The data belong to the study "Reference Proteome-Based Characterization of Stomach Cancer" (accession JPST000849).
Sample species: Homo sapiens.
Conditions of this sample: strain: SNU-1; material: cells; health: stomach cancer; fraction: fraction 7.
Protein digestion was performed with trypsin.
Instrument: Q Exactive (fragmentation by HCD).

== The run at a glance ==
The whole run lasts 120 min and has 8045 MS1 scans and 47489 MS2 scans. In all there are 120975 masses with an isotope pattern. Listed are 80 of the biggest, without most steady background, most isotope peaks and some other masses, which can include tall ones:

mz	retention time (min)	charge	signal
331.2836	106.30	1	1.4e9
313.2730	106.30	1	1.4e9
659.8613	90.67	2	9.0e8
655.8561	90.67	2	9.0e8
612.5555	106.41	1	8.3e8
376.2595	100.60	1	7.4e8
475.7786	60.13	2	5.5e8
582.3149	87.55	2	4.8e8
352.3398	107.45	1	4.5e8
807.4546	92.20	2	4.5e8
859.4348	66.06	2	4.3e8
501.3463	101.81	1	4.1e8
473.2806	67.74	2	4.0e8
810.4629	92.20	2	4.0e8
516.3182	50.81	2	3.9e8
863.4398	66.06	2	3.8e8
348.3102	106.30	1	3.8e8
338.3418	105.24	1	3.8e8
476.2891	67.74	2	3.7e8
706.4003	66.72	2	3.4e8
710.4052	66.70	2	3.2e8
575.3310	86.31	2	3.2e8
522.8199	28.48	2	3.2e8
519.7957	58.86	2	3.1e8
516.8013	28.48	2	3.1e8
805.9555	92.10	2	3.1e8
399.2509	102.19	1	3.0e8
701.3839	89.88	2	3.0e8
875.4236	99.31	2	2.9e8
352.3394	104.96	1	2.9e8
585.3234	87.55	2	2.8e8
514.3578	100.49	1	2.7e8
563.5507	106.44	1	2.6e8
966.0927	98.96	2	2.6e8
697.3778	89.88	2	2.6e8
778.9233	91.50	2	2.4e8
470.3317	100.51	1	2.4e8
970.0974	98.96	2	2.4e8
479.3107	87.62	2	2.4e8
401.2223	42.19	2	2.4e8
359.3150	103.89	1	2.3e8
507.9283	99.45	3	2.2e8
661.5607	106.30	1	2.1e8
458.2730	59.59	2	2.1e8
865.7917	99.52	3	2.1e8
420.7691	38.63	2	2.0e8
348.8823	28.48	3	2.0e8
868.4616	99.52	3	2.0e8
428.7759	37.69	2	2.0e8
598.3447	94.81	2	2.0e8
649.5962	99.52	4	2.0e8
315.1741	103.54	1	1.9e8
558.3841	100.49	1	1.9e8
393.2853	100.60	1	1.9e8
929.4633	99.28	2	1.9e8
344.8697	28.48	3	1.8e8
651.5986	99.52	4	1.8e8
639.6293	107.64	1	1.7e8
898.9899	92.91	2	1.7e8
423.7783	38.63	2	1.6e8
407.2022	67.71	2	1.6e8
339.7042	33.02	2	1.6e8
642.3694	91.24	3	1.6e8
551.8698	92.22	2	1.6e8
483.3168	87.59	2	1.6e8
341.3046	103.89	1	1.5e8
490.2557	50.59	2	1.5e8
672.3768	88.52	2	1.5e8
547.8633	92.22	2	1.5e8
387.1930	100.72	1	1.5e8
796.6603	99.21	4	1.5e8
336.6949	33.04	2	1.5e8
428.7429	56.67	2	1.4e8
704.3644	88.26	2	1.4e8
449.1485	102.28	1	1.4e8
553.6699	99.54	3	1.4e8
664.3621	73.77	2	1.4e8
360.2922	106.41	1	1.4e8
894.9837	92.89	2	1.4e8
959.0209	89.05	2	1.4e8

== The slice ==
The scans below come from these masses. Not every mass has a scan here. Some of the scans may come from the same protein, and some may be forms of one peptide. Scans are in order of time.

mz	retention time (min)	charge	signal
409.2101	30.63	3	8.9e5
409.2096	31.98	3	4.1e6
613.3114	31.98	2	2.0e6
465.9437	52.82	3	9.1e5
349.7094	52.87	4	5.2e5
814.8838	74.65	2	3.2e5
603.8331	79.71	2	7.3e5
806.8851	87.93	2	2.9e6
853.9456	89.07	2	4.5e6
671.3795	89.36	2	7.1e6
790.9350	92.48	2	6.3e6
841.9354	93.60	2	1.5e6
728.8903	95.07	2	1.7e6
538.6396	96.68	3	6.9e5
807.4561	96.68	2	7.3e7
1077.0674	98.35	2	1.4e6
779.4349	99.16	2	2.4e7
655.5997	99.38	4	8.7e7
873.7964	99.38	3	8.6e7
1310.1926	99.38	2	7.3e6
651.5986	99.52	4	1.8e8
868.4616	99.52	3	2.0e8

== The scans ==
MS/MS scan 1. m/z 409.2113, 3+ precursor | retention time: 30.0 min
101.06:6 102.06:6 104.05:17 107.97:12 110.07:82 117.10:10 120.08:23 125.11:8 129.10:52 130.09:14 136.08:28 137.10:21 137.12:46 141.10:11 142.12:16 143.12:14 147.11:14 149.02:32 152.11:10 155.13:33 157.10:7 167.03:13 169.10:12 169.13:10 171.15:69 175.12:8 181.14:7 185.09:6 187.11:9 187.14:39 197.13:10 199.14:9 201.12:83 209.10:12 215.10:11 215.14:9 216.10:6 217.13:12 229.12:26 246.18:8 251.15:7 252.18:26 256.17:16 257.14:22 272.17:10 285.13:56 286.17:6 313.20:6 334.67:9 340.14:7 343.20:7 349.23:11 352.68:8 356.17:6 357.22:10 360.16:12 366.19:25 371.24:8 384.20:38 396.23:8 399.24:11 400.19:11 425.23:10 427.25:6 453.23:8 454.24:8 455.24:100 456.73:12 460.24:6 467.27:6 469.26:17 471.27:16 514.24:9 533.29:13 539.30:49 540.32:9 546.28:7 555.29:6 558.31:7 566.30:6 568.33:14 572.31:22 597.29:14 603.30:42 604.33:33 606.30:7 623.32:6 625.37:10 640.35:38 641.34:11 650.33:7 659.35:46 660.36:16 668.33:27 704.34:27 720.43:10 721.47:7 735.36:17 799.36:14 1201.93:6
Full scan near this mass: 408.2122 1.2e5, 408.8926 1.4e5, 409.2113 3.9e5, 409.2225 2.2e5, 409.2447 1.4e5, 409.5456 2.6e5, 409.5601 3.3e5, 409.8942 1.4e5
Matched peaks: imm. H (110.07), a2 (171.15), y1-H2O (137.12), y1 (155.13), y6-CH4SO (604.33), y6 (668.33), imm. M (104.05), y5 (597.29), y7 (799.36), y5-CH4SO (533.29), y8(2+) (456.73), y7(2+) (400.19), y9(2+) (514.24), y6(2+) (334.67), b2 (199.14), y4-CH4SO (396.23), y3 (313.20)
Candidate peptides:
1) VVDLMAHM[Oxidation]ASK[Label:13C(6)15N(2)] (0.75)

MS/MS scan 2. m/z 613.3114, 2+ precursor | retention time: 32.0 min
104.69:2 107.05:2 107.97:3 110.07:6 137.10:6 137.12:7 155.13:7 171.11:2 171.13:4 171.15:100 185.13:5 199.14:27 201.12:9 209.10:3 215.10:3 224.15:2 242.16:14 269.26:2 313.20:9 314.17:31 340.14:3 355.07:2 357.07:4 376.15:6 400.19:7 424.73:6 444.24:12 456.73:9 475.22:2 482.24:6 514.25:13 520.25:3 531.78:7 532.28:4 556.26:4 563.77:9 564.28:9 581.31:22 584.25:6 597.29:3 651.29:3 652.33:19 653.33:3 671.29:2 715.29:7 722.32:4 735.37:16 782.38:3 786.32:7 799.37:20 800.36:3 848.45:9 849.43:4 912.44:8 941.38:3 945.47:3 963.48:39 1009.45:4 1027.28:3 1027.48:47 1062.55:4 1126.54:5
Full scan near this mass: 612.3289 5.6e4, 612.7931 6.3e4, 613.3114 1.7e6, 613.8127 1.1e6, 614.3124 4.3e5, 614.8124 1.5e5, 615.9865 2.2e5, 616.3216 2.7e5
Matched peaks: a2 (171.15), y9 (1027.48), y9-CH4SO (963.48), b3 (314.17), b2 (199.14), y7 (799.37), y6 (652.33), y7-CH4SO (735.37), y2 (242.16), y9(2+) (514.25), y4 (444.24), y3 (313.20), y5-NH3 (564.28), y10(2+) (563.77), y8-CH4SO (848.45), y8(2+) (456.73), y8 (912.44), y7(2+) (400.19), y1 (155.13), y1-H2O (137.12), y10-CH4SO(2+) (531.78), y9-CH4SO(2+) (482.24), imm. H (110.07), y8-CH4SO(2+) (424.73), DLM[Oxidation] internal (376.15), y10 (1126.54), y10-CH4SO (1062.55), b8-CH4SO (849.43), AH internal (209.10), VD internal (215.10), AHM internal (340.14), y2-H2O (224.15), VDLM[Oxidation] internal (475.22)
Candidate peptides:
1) VVDLM[Oxidation]AHMASK[Label:13C(6)15N(2)] (0.99)

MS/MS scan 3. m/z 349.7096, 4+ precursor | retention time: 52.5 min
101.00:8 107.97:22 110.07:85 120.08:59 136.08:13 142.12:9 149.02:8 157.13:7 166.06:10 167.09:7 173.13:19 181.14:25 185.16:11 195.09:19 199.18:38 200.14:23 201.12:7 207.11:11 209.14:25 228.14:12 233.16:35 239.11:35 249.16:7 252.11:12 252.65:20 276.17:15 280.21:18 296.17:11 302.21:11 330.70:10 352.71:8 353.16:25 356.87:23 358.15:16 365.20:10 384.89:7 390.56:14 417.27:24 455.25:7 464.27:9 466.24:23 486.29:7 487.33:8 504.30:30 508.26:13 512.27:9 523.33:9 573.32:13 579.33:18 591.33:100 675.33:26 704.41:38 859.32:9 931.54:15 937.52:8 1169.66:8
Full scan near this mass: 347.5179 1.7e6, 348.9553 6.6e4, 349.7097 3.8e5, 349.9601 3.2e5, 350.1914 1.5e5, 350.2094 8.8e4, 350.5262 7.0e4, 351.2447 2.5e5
Matched peaks: y5 (591.33), imm. H (110.07), a2 (199.18), y6 (704.41), TH internal (239.11), y4 (504.30), THN internal (353.16), y3(2+) (209.14), y1 (181.14), y3 (417.27), LTHN internal (466.24), y9(3+) (356.87), NL-CO internal (200.14), y4(2+) (252.65), LS-CO internal (173.13), y2 (280.21), b5 (579.33), y8 (931.54), y10(3+) (390.56), y5-H2O (573.32), HN internal (252.11), NL internal (228.14), y5(2+) (296.17), HNL internal (365.20), y6(2+) (352.71), y10 (1169.66), LS internal (201.12), y4-H2O (486.29)
Candidate peptides:
1) LLTHNLLSSHVR[Label:13C(6)] (0.99)

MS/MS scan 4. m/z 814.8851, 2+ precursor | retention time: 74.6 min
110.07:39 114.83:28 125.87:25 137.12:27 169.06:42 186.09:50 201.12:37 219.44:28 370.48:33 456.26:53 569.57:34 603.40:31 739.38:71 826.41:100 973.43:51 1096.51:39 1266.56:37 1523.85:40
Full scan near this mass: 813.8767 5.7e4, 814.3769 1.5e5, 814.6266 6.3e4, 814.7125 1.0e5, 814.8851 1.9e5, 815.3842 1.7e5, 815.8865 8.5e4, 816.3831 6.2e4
Matched peaks: y7 (826.41), y6 (739.38), y3 (456.26), b2 (186.09), b2-NH3 (169.06)
Candidate peptides:
1) GQLGNWM[Oxidation]SPADFQR[Label:13C(6)] (0.85)

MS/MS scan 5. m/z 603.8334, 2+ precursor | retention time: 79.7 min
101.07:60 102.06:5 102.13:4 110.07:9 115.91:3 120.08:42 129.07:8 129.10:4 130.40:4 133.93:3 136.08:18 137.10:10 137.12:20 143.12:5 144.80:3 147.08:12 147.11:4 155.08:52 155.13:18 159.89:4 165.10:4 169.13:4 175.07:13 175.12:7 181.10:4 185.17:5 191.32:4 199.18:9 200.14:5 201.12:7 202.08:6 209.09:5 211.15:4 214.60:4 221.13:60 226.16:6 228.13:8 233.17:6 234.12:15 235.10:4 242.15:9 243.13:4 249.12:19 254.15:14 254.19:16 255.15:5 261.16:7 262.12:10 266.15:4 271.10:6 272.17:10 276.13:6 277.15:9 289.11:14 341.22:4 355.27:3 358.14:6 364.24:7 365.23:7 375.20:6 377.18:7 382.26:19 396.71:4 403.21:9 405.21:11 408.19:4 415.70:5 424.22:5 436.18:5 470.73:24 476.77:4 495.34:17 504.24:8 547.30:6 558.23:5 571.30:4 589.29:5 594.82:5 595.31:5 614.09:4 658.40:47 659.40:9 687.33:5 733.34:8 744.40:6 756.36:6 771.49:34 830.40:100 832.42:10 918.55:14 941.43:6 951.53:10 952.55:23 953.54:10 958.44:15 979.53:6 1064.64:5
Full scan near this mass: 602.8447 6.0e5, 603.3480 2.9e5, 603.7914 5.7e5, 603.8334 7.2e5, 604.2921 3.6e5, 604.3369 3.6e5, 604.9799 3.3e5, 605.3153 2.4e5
Matched peaks: imm. Q (101.07), y5 (658.40), imm. F (120.08), y6 (771.49), y1-H2O (137.12), y3 (382.26), imm. Y (136.08), y1 (155.13), y4 (495.34), y2 (254.19), y7 (918.55), b3 (289.11), b2 (175.07), a2 (147.08), YLQ internal (405.21), y3-H2O (364.24), y3-NH3 (365.23), NFL internal (375.20), b3-H2O (271.10), b4 (436.18), precursor-H2O(2+) (594.82), precursor-NH3(2+) (595.31), FLY internal (424.22)
Candidate peptides:
1) SSNFLYLQVK[Label:13C(6)15N(2)] (0.99)

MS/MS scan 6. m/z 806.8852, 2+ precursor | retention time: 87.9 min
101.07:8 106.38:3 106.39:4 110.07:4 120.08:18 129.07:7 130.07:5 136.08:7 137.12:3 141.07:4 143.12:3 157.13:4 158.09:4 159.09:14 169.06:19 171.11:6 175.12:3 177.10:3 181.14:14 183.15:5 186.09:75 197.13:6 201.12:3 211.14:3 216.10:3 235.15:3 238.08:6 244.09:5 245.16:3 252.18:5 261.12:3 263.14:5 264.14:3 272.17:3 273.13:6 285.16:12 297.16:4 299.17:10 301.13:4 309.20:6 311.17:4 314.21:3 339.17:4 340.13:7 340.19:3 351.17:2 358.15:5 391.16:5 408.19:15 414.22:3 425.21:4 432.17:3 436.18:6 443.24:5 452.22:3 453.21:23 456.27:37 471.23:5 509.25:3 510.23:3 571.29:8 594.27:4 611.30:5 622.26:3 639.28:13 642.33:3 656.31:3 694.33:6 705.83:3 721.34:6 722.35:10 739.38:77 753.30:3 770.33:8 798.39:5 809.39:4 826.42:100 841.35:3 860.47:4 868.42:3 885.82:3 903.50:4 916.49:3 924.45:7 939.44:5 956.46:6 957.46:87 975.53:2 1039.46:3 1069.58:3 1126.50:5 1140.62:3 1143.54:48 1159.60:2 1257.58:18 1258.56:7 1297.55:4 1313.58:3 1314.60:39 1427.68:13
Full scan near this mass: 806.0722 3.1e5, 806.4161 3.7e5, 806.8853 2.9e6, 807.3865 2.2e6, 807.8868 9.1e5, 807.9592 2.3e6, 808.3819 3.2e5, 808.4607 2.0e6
Relative to scan 4, this peptide measures about 16.00 Da lighter. Recurring here: that scan's b2, y3, y6 and y7.
Matched peaks: y7 (826.42), y8 (957.46), y6 (739.38), b2 (186.09), y9 (1143.54), y11 (1314.60), y3 (456.27), b5-NH3 (453.21), b2-NH3 (169.06), y10 (1257.58), imm. F (120.08), imm. W (159.09), y1 (181.14), b6-NH3 (639.28), y12 (1427.68), LGN internal (285.16), b3 (299.17), y6-NH3 (722.35), imm. Q (101.07), y4 (571.29), b7-NH3 (770.33), y2 (309.20), LG internal (171.11), NW-CO internal (273.13), GNW internal (358.15), DFQ internal (391.16), LGNW internal (471.23), y8-H2O (939.44), b4-NH3 (339.17), NW internal (301.13), y7-NH3 (809.39), a2 (158.09), y12-NH3(2+) (705.83), y5 (642.33), b5-H2O (452.22), LG-CO internal (143.12), b6 (656.31)
Candidate peptides:
1) GQLGNWMSPADFQR[Label:13C(6)] (0.99)

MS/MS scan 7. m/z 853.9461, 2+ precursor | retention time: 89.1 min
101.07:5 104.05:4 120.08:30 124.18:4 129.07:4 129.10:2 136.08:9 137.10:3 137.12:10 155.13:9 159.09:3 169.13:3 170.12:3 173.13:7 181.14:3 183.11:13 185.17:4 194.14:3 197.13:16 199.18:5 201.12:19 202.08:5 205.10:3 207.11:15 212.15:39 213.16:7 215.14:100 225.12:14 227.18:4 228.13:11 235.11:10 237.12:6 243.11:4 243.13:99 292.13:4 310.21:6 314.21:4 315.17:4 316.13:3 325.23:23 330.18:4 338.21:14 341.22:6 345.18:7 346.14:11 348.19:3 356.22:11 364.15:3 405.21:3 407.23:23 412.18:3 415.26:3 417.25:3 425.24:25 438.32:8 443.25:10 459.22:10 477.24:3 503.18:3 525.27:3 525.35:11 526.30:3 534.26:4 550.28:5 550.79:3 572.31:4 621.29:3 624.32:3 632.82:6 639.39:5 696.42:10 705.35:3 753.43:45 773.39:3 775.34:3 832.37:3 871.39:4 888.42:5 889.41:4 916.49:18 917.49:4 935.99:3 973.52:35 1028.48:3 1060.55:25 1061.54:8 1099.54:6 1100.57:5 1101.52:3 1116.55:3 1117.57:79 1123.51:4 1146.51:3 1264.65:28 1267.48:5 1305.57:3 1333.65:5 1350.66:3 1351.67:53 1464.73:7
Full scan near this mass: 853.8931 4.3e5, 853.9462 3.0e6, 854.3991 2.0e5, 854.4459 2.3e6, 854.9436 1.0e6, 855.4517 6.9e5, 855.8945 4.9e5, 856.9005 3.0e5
Matched peaks: a2 (215.14), b2 (243.13), y12 (1117.57), y14 (1351.67), y8 (753.43), y2 (212.15), y10 (973.52), imm. F (120.08), y13 (1264.65), y11 (1060.55), b4-H2O (425.24), y3 (325.23), IS internal (201.12), y9 (916.49), SF-CO internal (207.11), b3-H2O (338.21), b2-H2O (225.12), IS-H2O internal (183.11), b3 (356.22), y5 (525.35), y1-H2O (137.12), b4 (443.25), SF internal (235.11), y7 (696.42), y1 (155.13), imm. Y (136.08), y4 (438.32), IS-CO internal (173.13), y13(2+) (632.82), II-CO internal (199.18), y6 (639.39), NS internal (202.08), y12-H2O(2+) (550.28), SFG internal (292.13), b5-H2O (572.31), NSL internal (315.17), ISF-H2O internal (330.18), IIS internal (314.21), II internal (227.18), y13-NH3(2+) (624.32), GGNS internal (316.13), b8-H2O (773.39), ISFG internal (405.21), FG internal (205.10), y2-H2O (194.14), ISF internal (348.19)
Candidate peptides:
1) EIISFGSGYGGNSLLGK[Label:13C(6)15N(2)] (0.99)

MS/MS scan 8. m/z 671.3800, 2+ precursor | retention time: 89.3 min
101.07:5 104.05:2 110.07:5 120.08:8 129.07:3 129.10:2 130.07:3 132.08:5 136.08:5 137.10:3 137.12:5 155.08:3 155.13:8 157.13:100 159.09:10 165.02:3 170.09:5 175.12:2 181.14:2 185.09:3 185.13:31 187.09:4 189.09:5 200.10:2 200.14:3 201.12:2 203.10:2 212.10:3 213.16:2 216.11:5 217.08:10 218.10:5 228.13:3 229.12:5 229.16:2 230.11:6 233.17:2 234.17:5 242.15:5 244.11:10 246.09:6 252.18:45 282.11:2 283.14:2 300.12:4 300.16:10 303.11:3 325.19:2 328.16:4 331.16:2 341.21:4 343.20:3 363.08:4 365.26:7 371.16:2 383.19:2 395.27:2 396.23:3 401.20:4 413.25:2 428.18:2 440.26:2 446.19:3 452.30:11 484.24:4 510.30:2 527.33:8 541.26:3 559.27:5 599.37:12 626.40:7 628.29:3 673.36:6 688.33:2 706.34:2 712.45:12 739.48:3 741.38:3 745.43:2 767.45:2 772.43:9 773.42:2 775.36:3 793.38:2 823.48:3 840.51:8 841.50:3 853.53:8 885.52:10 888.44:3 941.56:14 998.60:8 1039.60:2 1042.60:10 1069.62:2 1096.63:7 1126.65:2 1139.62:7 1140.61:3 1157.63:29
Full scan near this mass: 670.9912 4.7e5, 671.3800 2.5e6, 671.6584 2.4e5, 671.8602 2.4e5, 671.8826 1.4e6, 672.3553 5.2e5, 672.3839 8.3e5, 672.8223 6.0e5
Matched peaks: a2 (157.13), y2 (252.18), b2 (185.13), y10 (1157.63), y8 (941.56), y5 (599.37), y6 (712.45), y4 (452.30), b3 (300.16), y9 (1042.60), DT internal (217.08), imm. F (120.08), y7 (840.51), y1 (155.13), y3 (365.26), y10-H2O (1139.62), TQ internal (230.11), y1-H2O (137.12), y2-H2O (234.17), imm. Q (101.07), QL internal (242.15), ID internal (229.12), DT-CO internal (189.09), b5-H2O (484.24), b4 (401.20), y7-NH3 (823.48), TT-H2O internal (185.09), y10-NH3 (1140.61), DTTQ internal (446.19), TQ-H2O internal (212.10), TQL internal (343.20), SL internal (201.12), b4-H2O (383.19), TTQ internal (331.16), TQL-H2O internal (325.19), TT internal (203.10)
Candidate peptides:
1) AIDTTQLFSLPK[Label:13C(6)15N(2)] (0.99)

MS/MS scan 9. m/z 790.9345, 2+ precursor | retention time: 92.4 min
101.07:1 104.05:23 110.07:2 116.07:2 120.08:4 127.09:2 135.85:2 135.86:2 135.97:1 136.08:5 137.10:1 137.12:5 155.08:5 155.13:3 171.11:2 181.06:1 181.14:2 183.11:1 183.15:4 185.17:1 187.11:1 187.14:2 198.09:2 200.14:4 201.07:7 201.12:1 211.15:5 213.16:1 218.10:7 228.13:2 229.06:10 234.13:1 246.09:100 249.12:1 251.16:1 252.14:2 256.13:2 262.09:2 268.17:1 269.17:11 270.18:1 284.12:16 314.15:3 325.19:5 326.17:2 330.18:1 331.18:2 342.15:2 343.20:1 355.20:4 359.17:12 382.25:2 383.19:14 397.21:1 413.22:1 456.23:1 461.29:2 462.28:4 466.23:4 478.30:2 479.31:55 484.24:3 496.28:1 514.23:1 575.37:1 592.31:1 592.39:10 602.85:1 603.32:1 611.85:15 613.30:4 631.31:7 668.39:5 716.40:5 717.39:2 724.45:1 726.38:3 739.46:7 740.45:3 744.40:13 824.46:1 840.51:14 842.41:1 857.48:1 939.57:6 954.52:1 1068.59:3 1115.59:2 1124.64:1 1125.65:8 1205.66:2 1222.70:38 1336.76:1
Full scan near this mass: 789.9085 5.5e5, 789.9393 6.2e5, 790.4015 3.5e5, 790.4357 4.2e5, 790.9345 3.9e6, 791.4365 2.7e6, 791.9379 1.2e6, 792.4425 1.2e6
Matched peaks: b2 (246.09), y4 (479.31), y11 (1222.70), imm. M (104.05), PGE internal (284.12), y11(2+) (611.85), y7 (840.51), PGEV internal (383.19), b3 (359.17), y2 (269.17), y5 (592.39), b2-NH3 (229.06), y10 (1125.65), y6 (739.46), PGEVTF internal (631.31), a2 (218.10), y8 (939.57), y12(2+) (668.39), PG internal (155.08), y1-H2O (137.12), LP internal (211.15), NLP internal (325.19), y4-NH3 (462.28), imm. F (120.08), LP-CO internal (183.15), NL-CO internal (200.14), y1 (155.13), PGEVT internal (484.24), y3 (382.25), y2-NH3 (252.14), NL internal (228.13), y11-NH3 (1205.66), a3 (331.18), b3-NH3 (342.15), PG-CO internal (127.09), LPG internal (268.17), b4 (456.23), y5-NH3 (575.37), LPGE internal (397.21), VT-H2O internal (183.11), y2-H2O (251.16), TF internal (249.12), b8 (842.41), y11-H2O(2+) (602.85), VT internal (201.12)
Candidate peptides:
1) MNLPGEVTFLPLNK[Label:13C(6)15N(2)] (0.99)

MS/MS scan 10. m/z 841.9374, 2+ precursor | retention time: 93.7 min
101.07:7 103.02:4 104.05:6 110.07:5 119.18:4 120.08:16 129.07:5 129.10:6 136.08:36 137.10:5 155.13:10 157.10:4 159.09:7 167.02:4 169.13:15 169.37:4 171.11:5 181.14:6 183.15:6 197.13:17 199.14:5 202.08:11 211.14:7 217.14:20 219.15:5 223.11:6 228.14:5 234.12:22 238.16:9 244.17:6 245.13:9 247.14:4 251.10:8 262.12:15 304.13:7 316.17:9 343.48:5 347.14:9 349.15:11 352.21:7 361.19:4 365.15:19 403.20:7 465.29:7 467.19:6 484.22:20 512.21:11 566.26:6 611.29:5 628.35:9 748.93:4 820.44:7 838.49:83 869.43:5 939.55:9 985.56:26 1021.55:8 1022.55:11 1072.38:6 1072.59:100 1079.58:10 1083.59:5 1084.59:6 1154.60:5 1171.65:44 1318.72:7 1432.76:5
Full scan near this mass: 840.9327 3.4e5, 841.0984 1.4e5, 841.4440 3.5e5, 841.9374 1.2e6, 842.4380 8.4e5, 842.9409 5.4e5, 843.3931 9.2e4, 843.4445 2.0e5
Matched peaks: y9 (1072.59), y7 (838.49), y10 (1171.65), imm. Y (136.08), y8 (985.56), NF-CO internal (234.12), a4 (484.22), b3 (365.15), imm. F (120.08), NF internal (262.12), SN internal (202.08), b4 (512.21), SNF internal (349.15), b3-H2O (347.14), y2 (238.16), y5 (628.35), b2 (251.10), y11 (1318.72), PL internal (211.14), y3 (352.21), y4 (465.29), PL-CO internal (183.15), a2 (223.11), y1 (181.14), LN internal (228.14), y12 (1432.76), b5 (611.29), NFV internal (361.19)
Candidate peptides:
1) YSNFVSFPLYLNGR[Label:13C(6)] (0.99)

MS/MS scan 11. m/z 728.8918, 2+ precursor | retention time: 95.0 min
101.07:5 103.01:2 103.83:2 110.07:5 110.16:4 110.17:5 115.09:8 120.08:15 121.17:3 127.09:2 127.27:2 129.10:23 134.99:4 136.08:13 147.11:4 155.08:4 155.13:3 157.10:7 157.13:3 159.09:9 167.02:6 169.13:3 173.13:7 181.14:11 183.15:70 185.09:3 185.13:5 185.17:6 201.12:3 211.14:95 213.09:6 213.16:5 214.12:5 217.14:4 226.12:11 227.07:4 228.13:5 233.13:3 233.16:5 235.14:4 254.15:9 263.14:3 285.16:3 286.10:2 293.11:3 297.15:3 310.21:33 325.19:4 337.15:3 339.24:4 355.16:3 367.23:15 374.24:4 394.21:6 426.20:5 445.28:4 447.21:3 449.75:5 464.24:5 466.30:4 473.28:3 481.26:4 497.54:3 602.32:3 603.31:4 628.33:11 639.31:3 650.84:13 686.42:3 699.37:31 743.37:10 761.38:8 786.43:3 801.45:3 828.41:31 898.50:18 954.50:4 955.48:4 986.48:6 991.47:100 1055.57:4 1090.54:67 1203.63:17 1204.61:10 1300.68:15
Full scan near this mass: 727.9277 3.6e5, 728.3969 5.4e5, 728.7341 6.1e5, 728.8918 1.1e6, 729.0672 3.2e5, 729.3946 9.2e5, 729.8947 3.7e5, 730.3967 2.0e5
Matched peaks: y7 (991.47), PL internal (211.14), PL-CO internal (183.15), VPL internal (310.21), y5 (699.37), y6 (828.41), a2 (129.10), y9 (1203.63), y10 (1300.68), imm. F (120.08), b4 (367.23), y10(2+) (650.84), imm. Y (136.08), y4 (628.33), y1 (181.14), b3 (254.15), imm. W (159.09), b2 (157.10), LV-CO internal (185.17), y3-NH3 (464.24), LV internal (213.16), b5 (466.30), y3 (481.26), VY-CO internal (235.14), YE internal (293.11), y9(2+) (602.32), VY internal (263.14), PLVY internal (473.28)
Candidate peptides:
1) GVPLVYEAFNWR[Label:13C(6)] (0.99)

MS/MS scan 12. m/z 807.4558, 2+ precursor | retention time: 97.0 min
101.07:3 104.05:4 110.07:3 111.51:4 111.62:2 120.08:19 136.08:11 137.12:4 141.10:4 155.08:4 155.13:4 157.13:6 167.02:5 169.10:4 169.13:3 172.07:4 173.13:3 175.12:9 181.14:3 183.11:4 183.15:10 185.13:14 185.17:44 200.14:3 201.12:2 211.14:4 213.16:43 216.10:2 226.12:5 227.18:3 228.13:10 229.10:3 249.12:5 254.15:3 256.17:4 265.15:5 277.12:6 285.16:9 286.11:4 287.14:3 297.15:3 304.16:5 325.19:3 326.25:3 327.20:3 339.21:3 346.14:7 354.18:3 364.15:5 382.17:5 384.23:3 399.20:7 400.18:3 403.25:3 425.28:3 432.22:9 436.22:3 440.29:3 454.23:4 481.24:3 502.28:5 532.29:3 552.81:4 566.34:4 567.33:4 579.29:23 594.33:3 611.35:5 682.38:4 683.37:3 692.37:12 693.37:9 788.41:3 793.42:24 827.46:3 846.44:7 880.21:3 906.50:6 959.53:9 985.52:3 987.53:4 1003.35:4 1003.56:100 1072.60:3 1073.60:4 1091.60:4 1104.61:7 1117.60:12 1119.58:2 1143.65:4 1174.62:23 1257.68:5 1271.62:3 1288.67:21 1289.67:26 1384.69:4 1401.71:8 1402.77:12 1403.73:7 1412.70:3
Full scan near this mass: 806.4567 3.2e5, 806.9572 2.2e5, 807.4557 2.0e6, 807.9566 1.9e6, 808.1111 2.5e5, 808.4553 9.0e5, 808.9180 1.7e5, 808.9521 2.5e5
Matched peaks: y8 (1003.56), a2 (185.17), b2 (213.16), y11 M+1 (1289.67), y6 (793.42), y4 (579.29), y10 (1174.62), y11 (1288.67), imm. F (120.08), y9 (1117.60), y5 (692.37), IN internal (228.13), PI-CO internal (183.15), y1 (175.12), ING internal (285.16), y3 (432.22), INGN internal (399.20), y7 (906.50), y8(2+) (502.28), y2 (304.16), b6 (611.35), PI internal (211.14), NGN internal (286.11), NG internal (172.07), IN-CO internal (200.14), b3 (326.25), imm. Q (101.07), NPI internal (325.19), VING internal (384.23), b4 (440.29), b6-NH3 (594.33), y2-NH3 (287.14), PITI internal (425.28), VIN internal (327.20)
Candidate peptides:
1) LVINGNPITIFQER (0.99)

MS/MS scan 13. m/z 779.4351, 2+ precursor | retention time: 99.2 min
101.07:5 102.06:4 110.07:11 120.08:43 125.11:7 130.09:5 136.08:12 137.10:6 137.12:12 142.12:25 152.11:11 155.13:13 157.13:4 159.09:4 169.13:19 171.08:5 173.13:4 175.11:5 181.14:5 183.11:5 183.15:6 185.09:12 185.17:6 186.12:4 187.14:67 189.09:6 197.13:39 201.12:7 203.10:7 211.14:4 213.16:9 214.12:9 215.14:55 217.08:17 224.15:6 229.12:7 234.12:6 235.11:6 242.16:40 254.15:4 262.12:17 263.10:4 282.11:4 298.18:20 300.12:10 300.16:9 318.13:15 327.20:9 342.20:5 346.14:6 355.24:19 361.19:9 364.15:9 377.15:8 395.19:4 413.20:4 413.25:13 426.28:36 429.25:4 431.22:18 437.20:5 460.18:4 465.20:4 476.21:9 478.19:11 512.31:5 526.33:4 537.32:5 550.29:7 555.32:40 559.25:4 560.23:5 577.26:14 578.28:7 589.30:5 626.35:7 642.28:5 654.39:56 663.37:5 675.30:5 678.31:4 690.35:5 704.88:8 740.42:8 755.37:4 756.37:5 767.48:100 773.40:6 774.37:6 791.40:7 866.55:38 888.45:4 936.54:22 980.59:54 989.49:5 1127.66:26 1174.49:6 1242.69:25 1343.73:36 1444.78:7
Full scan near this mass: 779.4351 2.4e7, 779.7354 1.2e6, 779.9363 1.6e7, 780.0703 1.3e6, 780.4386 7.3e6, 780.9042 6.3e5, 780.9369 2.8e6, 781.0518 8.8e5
Matched peaks: y7 (767.48), a2 (187.14), y6 (654.39), b2 (215.14), y9 (980.59), imm. F (120.08), y5 (555.32), y2 (242.16), b2-H2O (197.13), y8 (866.55), y4 (426.28), y12 (1343.73), y10 (1127.66), y11 (1242.69), b3-H2O (298.18), y3 (355.24), b4 (431.22), FN internal (262.12), TD internal (217.08), TTD internal (318.13), y1 (155.13), TT-H2O internal (185.09), y1-H2O (137.12), TDFN internal (478.19), TTD-H2O internal (300.12), NVI internal (327.20), VEA internal (300.16), DFNV internal (476.21), FNV internal (361.19), NV internal (214.12), VI internal (213.16), TDF internal (364.15), DFN internal (377.15), LS internal (201.12), VE internal (229.12), TT internal (203.10), y13 (1444.78), b7 (791.40), TD-CO internal (189.09), VI-CO internal (185.17), b7-NH3 (774.37), FN-CO internal (234.12), y2-H2O (224.15), TDF-H2O internal (346.14), DF-CO internal (235.11), IVE internal (342.20), y12-H2O(2+) (663.37), TT-CO internal (175.11), LS-H2O internal (183.11), y5-H2O (537.32), b6-NH3 (675.30), TTDF internal (465.20), imm. E (102.06), LS-CO internal (173.13), DF internal (263.10), b4-H2O (413.20), NV-CO internal (186.12)
Candidate peptides:
1) LTTDFNVIVEALSK[Label:13C(6)15N(2)] (0.99)

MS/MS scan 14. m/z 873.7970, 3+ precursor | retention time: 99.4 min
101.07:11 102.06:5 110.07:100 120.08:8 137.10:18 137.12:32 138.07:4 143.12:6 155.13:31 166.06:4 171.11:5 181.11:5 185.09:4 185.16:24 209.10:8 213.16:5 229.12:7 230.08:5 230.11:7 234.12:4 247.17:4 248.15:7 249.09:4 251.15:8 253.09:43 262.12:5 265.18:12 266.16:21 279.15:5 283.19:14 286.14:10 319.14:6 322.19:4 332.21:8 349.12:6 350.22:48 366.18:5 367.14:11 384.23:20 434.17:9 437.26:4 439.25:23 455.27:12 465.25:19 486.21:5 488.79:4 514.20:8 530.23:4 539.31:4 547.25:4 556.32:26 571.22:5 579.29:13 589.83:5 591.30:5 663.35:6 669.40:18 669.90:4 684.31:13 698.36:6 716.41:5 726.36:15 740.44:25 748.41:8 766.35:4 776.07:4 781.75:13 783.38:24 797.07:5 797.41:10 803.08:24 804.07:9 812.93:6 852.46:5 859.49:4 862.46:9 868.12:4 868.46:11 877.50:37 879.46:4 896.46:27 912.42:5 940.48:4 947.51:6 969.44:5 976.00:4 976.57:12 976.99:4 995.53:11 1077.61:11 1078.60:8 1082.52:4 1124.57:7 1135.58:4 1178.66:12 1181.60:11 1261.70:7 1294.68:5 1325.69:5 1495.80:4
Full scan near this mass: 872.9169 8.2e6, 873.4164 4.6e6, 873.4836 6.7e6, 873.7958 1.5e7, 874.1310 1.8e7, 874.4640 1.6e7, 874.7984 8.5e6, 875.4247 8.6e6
Matched peaks: imm. H (110.07), b3 (350.22), HD internal (253.09), y8 (877.50), y1-H2O (137.12), y1 (155.13), b8 (896.46), y5 (556.32), y7 (740.44), y22(3+) (803.08), a2 (185.16), b7 (783.38), y8(2+) (439.25), y2-NH3 (266.16), y3 (384.23), b4 (465.25), y6 (669.40), b6 (726.36), y2 (283.19), b5 (579.29), y2-H2O (265.18), y4 (455.27), y11 (1178.66), y9 (976.57), b9 (995.53), a8 (868.46), imm. Q (101.07), b11 (1181.60), HDN internal (367.14), y10 (1077.61), VEG internal (286.14), DNFG internal (434.17), y16(2+) (862.46), b3-H2O (332.21), imm. F (120.08), HA internal (209.10), IH internal (251.15), HDNF internal (514.20), y14(2+) (748.41), TQ internal (230.11), b10 (1124.57), VE internal (229.12), y12-CH4SO (1261.70), y12(2+) (663.35), y15(2+) (812.93), NFG internal (319.14), y18(2+) (947.51), a6 (698.36), GI-CO internal (143.12), b2 (213.16), y12 (1325.69), DN internal (230.08), precursor-CH4SO(3+) (852.46), GI internal (171.11), HA-CO internal (181.11), imm. E (102.06), b11(2+) (591.30), y11(2+) (589.83), IHD internal (366.18), NF internal (262.12), b12 (1294.68), y14-CH4SO(2+) (716.41), b17(2+) (940.48), y10(2+) (539.31), precursor-NH3(3+) (868.12), y9(2+) (488.79), b7-NH3 (766.35), y8-H2O (859.49), y4-H2O (437.26), HAI internal (322.19), y21(2+) (1135.58), NF-CO internal (234.12), M[Oxidation]T internal (249.09), b18(2+) (976.00), y14 (1495.80)
Candidate peptides:
1) VIHDNFGIVEGLM[Oxidation]TTVHAITATQK[Label:13C(6)15N(2)] (0.99)

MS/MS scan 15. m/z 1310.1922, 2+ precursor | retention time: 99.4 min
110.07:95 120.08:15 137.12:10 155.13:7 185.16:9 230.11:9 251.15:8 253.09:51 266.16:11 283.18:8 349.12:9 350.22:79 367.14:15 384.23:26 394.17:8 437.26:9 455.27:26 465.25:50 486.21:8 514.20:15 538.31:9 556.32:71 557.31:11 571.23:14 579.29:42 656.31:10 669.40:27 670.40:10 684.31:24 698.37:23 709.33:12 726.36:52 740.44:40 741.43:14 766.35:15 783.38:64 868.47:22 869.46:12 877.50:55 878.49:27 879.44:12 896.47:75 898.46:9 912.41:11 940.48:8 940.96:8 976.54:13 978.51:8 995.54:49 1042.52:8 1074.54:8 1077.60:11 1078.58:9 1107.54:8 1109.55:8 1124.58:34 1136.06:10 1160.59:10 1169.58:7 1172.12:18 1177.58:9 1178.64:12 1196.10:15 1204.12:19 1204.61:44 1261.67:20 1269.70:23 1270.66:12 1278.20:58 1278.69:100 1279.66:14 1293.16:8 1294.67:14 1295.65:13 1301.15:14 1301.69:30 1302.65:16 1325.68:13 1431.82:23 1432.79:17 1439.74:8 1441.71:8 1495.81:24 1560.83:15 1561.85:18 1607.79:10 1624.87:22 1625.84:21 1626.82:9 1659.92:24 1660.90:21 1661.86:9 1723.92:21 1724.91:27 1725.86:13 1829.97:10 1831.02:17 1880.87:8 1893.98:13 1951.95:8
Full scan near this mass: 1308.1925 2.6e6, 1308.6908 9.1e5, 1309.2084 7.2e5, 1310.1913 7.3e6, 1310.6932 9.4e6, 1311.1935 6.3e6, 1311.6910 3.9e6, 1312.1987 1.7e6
The same neutral mass as scan 14, at another charge and at about the same time. The peaks in common include that scan's y3, y4, y5, y6, y7, y8, y12 and y14.
Matched peaks: imm. H (110.07), b3 (350.22), b8 (896.47), y5 (556.32), b7 (783.38), y8 (877.50), b6 (726.36), HD internal (253.09), b4 (465.25), b9 (995.54), y22(2+) M+1 (1204.61), b5 (579.29), y7 (740.44), b10 (1124.58), precursor-NH3(2+) (1301.69), y16 M+1 (1724.91), y6 (669.40), y4 (455.27), y3 (384.23), y16-CH4SO (1659.92), y14 (1495.81), a6 (698.37), y15 (1624.87), a8 (868.47), y16 (1723.92), y22(2+) (1204.12), y22-CH4SO(2+) (1172.12), HDN internal (367.14), imm. F (120.08), HDNF internal (514.20), b7-NH3 (766.35), b12 (1294.67), y12 (1325.68), b16-NH3 (1725.86), b6-NH3 (709.33), b8-NH3 (879.44), y2-NH3 (266.16), y1-H2O (137.12), b22-NH3(2+) (1160.59), y4-H2O (437.26), a2 (185.16), TQ internal (230.11), y5-H2O (538.31), b10-NH3 (1107.54), IH internal (251.15), b20-NH3(2+) (1074.54), b13 (1441.71), b17(2+) (940.48), b9-NH3 (978.51), y2 (283.18), y1 (155.13)
Candidate peptides:
1) VIHDNFGIVEGLM[Oxidation]TTVHAITATQK[Label:13C(6)15N(2)] (0.99)

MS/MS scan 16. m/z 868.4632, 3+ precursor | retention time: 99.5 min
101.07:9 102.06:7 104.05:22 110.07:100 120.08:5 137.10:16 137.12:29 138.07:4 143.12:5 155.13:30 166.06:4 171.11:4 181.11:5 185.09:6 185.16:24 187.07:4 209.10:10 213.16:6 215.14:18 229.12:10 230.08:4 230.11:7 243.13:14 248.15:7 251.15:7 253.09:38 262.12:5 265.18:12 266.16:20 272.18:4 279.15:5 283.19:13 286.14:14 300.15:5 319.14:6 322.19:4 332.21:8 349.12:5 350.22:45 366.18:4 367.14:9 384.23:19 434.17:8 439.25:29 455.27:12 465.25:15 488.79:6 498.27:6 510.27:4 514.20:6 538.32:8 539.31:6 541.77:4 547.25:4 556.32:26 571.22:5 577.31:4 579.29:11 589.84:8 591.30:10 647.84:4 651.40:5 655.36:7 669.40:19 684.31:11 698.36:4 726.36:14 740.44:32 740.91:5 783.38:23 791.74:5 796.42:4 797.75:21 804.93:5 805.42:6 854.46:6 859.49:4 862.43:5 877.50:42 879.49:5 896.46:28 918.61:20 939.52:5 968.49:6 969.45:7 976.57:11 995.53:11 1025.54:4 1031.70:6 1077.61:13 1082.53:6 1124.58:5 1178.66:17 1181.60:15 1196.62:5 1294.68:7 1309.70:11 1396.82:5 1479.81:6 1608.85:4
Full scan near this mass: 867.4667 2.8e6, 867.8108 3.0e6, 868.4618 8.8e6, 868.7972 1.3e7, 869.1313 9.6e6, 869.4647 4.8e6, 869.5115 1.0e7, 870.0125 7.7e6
Compared with scan 14, this peptide measures about 16.00 Da lighter. Shared peaks include scan 14's y8, y8(2+), y9, y9(2+), y10, y10(2+), y11 and y11(2+). Moved by the same mass, divided by the ion's charge: that scan's y12 to 1309.70, y12(2+) to 655.36, y14 to 1479.81, y15(2+) to 804.93, y16(2+) to 854.46.
Matched peaks: imm. H (110.07), b3 (350.22), y8 (877.50), HD internal (253.09), y7 (740.44), y1 (155.13), y8(2+) (439.25), y1-H2O (137.12), b8 (896.46), y5 (556.32), a2 (185.16), b7 (783.38), imm. M (104.05), y22(3+) (797.75), y2-NH3 (266.16), y3 (384.23), y6 (669.40), IT internal (215.14), y11 (1178.66), b4 (465.25), b11 (1181.60), VEG internal (286.14), b6 (726.36), y2 (283.19), y10 (1077.61), y4 (455.27), y2-H2O (265.18), y12 (1309.70), y9 (976.57), b9 (995.53), b5 (579.29), b11(2+) (591.30), VE internal (229.12), HA internal (209.10), HDN internal (367.14), imm. Q (101.07), DNFG internal (434.17), y11(2+) (589.84), b3-H2O (332.21), imm. E (102.06), y12(2+) (655.36), b12 (1294.68), TQ internal (230.11), IH internal (251.15), y16(2+) (854.46), HDNF internal (514.20), y10(2+) (539.31), b2 (213.16), NFG internal (319.14), y14 (1479.81), y15(2+) M+1 (805.42), b9(2+) (498.27), y9(2+) (488.79), HA-CO internal (181.11), b10 (1124.58), imm. F (120.08), GI-CO internal (143.12), y18(2+) (939.52), EGL internal (300.15), y15(2+) (804.93), NF internal (262.12), DN internal (230.08), EG internal (187.07), HAI internal (322.19), a6 (698.36), y15 (1608.85), IHD internal (366.18), y8-H2O (859.49), GI internal (171.11), y15-NH3(2+) (796.42), b12(2+) (647.84)
Candidate peptides:
1) VIHDNFGIVEGLMTTVHAITATQK[Label:13C(6)15N(2)] (0.99)

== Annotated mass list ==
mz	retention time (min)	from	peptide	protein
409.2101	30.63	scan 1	VVDLMAHM[Oxidation]ASK[Label:13C(6)15N(2)] (uncertain)	GAPDH, if the peptide is right
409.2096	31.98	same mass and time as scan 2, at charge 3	VVDLM[Oxidation]AHMASK[Label:13C(6)15N(2)]	GAPDH
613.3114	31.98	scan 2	VVDLM[Oxidation]AHMASK[Label:13C(6)15N(2)]	GAPDH
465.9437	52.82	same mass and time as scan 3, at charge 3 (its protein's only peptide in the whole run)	LLTHNLLSSHVR[Label:13C(6)]	TRMT112 (rests on one peptide)
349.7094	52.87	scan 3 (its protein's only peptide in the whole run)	LLTHNLLSSHVR[Label:13C(6)]	TRMT112 (rests on one peptide)
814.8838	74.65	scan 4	GQLGNWM[Oxidation]SPADFQR[Label:13C(6)]	PCK2
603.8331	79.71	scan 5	SSNFLYLQVK[Label:13C(6)15N(2)]	HTATIP2
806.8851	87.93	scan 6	GQLGNWMSPADFQR[Label:13C(6)]	PCK2
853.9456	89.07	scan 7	EIISFGSGYGGNSLLGK[Label:13C(6)15N(2)]	PCK2 (or a close relative)
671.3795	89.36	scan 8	AIDTTQLFSLPK[Label:13C(6)15N(2)]	PCK2
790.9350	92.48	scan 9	MNLPGEVTFLPLNK[Label:13C(6)15N(2)]	SMC3
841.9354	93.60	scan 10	YSNFVSFPLYLNGR[Label:13C(6)]	TRAP1
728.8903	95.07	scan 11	GVPLVYEAFNWR[Label:13C(6)]	PCK2
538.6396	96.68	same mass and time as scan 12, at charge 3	LVINGNPITIFQER	GAPDH
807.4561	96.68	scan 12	LVINGNPITIFQER	GAPDH
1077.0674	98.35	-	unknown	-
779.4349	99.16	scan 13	LTTDFNVIVEALSK[Label:13C(6)15N(2)]	SSB
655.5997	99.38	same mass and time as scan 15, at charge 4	VIHDNFGIVEGLM[Oxidation]TTVHAITATQK[Label:13C(6)15N(2)]	GAPDH
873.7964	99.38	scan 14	VIHDNFGIVEGLM[Oxidation]TTVHAITATQK[Label:13C(6)15N(2)]	GAPDH
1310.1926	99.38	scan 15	VIHDNFGIVEGLM[Oxidation]TTVHAITATQK[Label:13C(6)15N(2)]	GAPDH
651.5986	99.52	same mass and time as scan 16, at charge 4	VIHDNFGIVEGLMTTVHAITATQK[Label:13C(6)15N(2)]	GAPDH
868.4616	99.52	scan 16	VIHDNFGIVEGLMTTVHAITATQK[Label:13C(6)15N(2)]	GAPDH

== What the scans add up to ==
- Scans 2, 12, 14, 15 and 16: 3 peptides of Glyceraldehyde-3-phosphate dehydrogenase (GAPDH, P04406). These scans cover residues 67-80, 163-186 and 324-334 of its 335 residues. Scan 1 may belong here too.
- Scans 4, 6, 7, 8 and 11: 4 peptides of Phosphoenolpyruvate carboxykinase [GTP], mitochondrial (PCK2, Q16822). These scans cover residues 129-142, 245-261, 458-469 and 589-600 of its 640 residues. 1 of the peptides could also come from a close relative.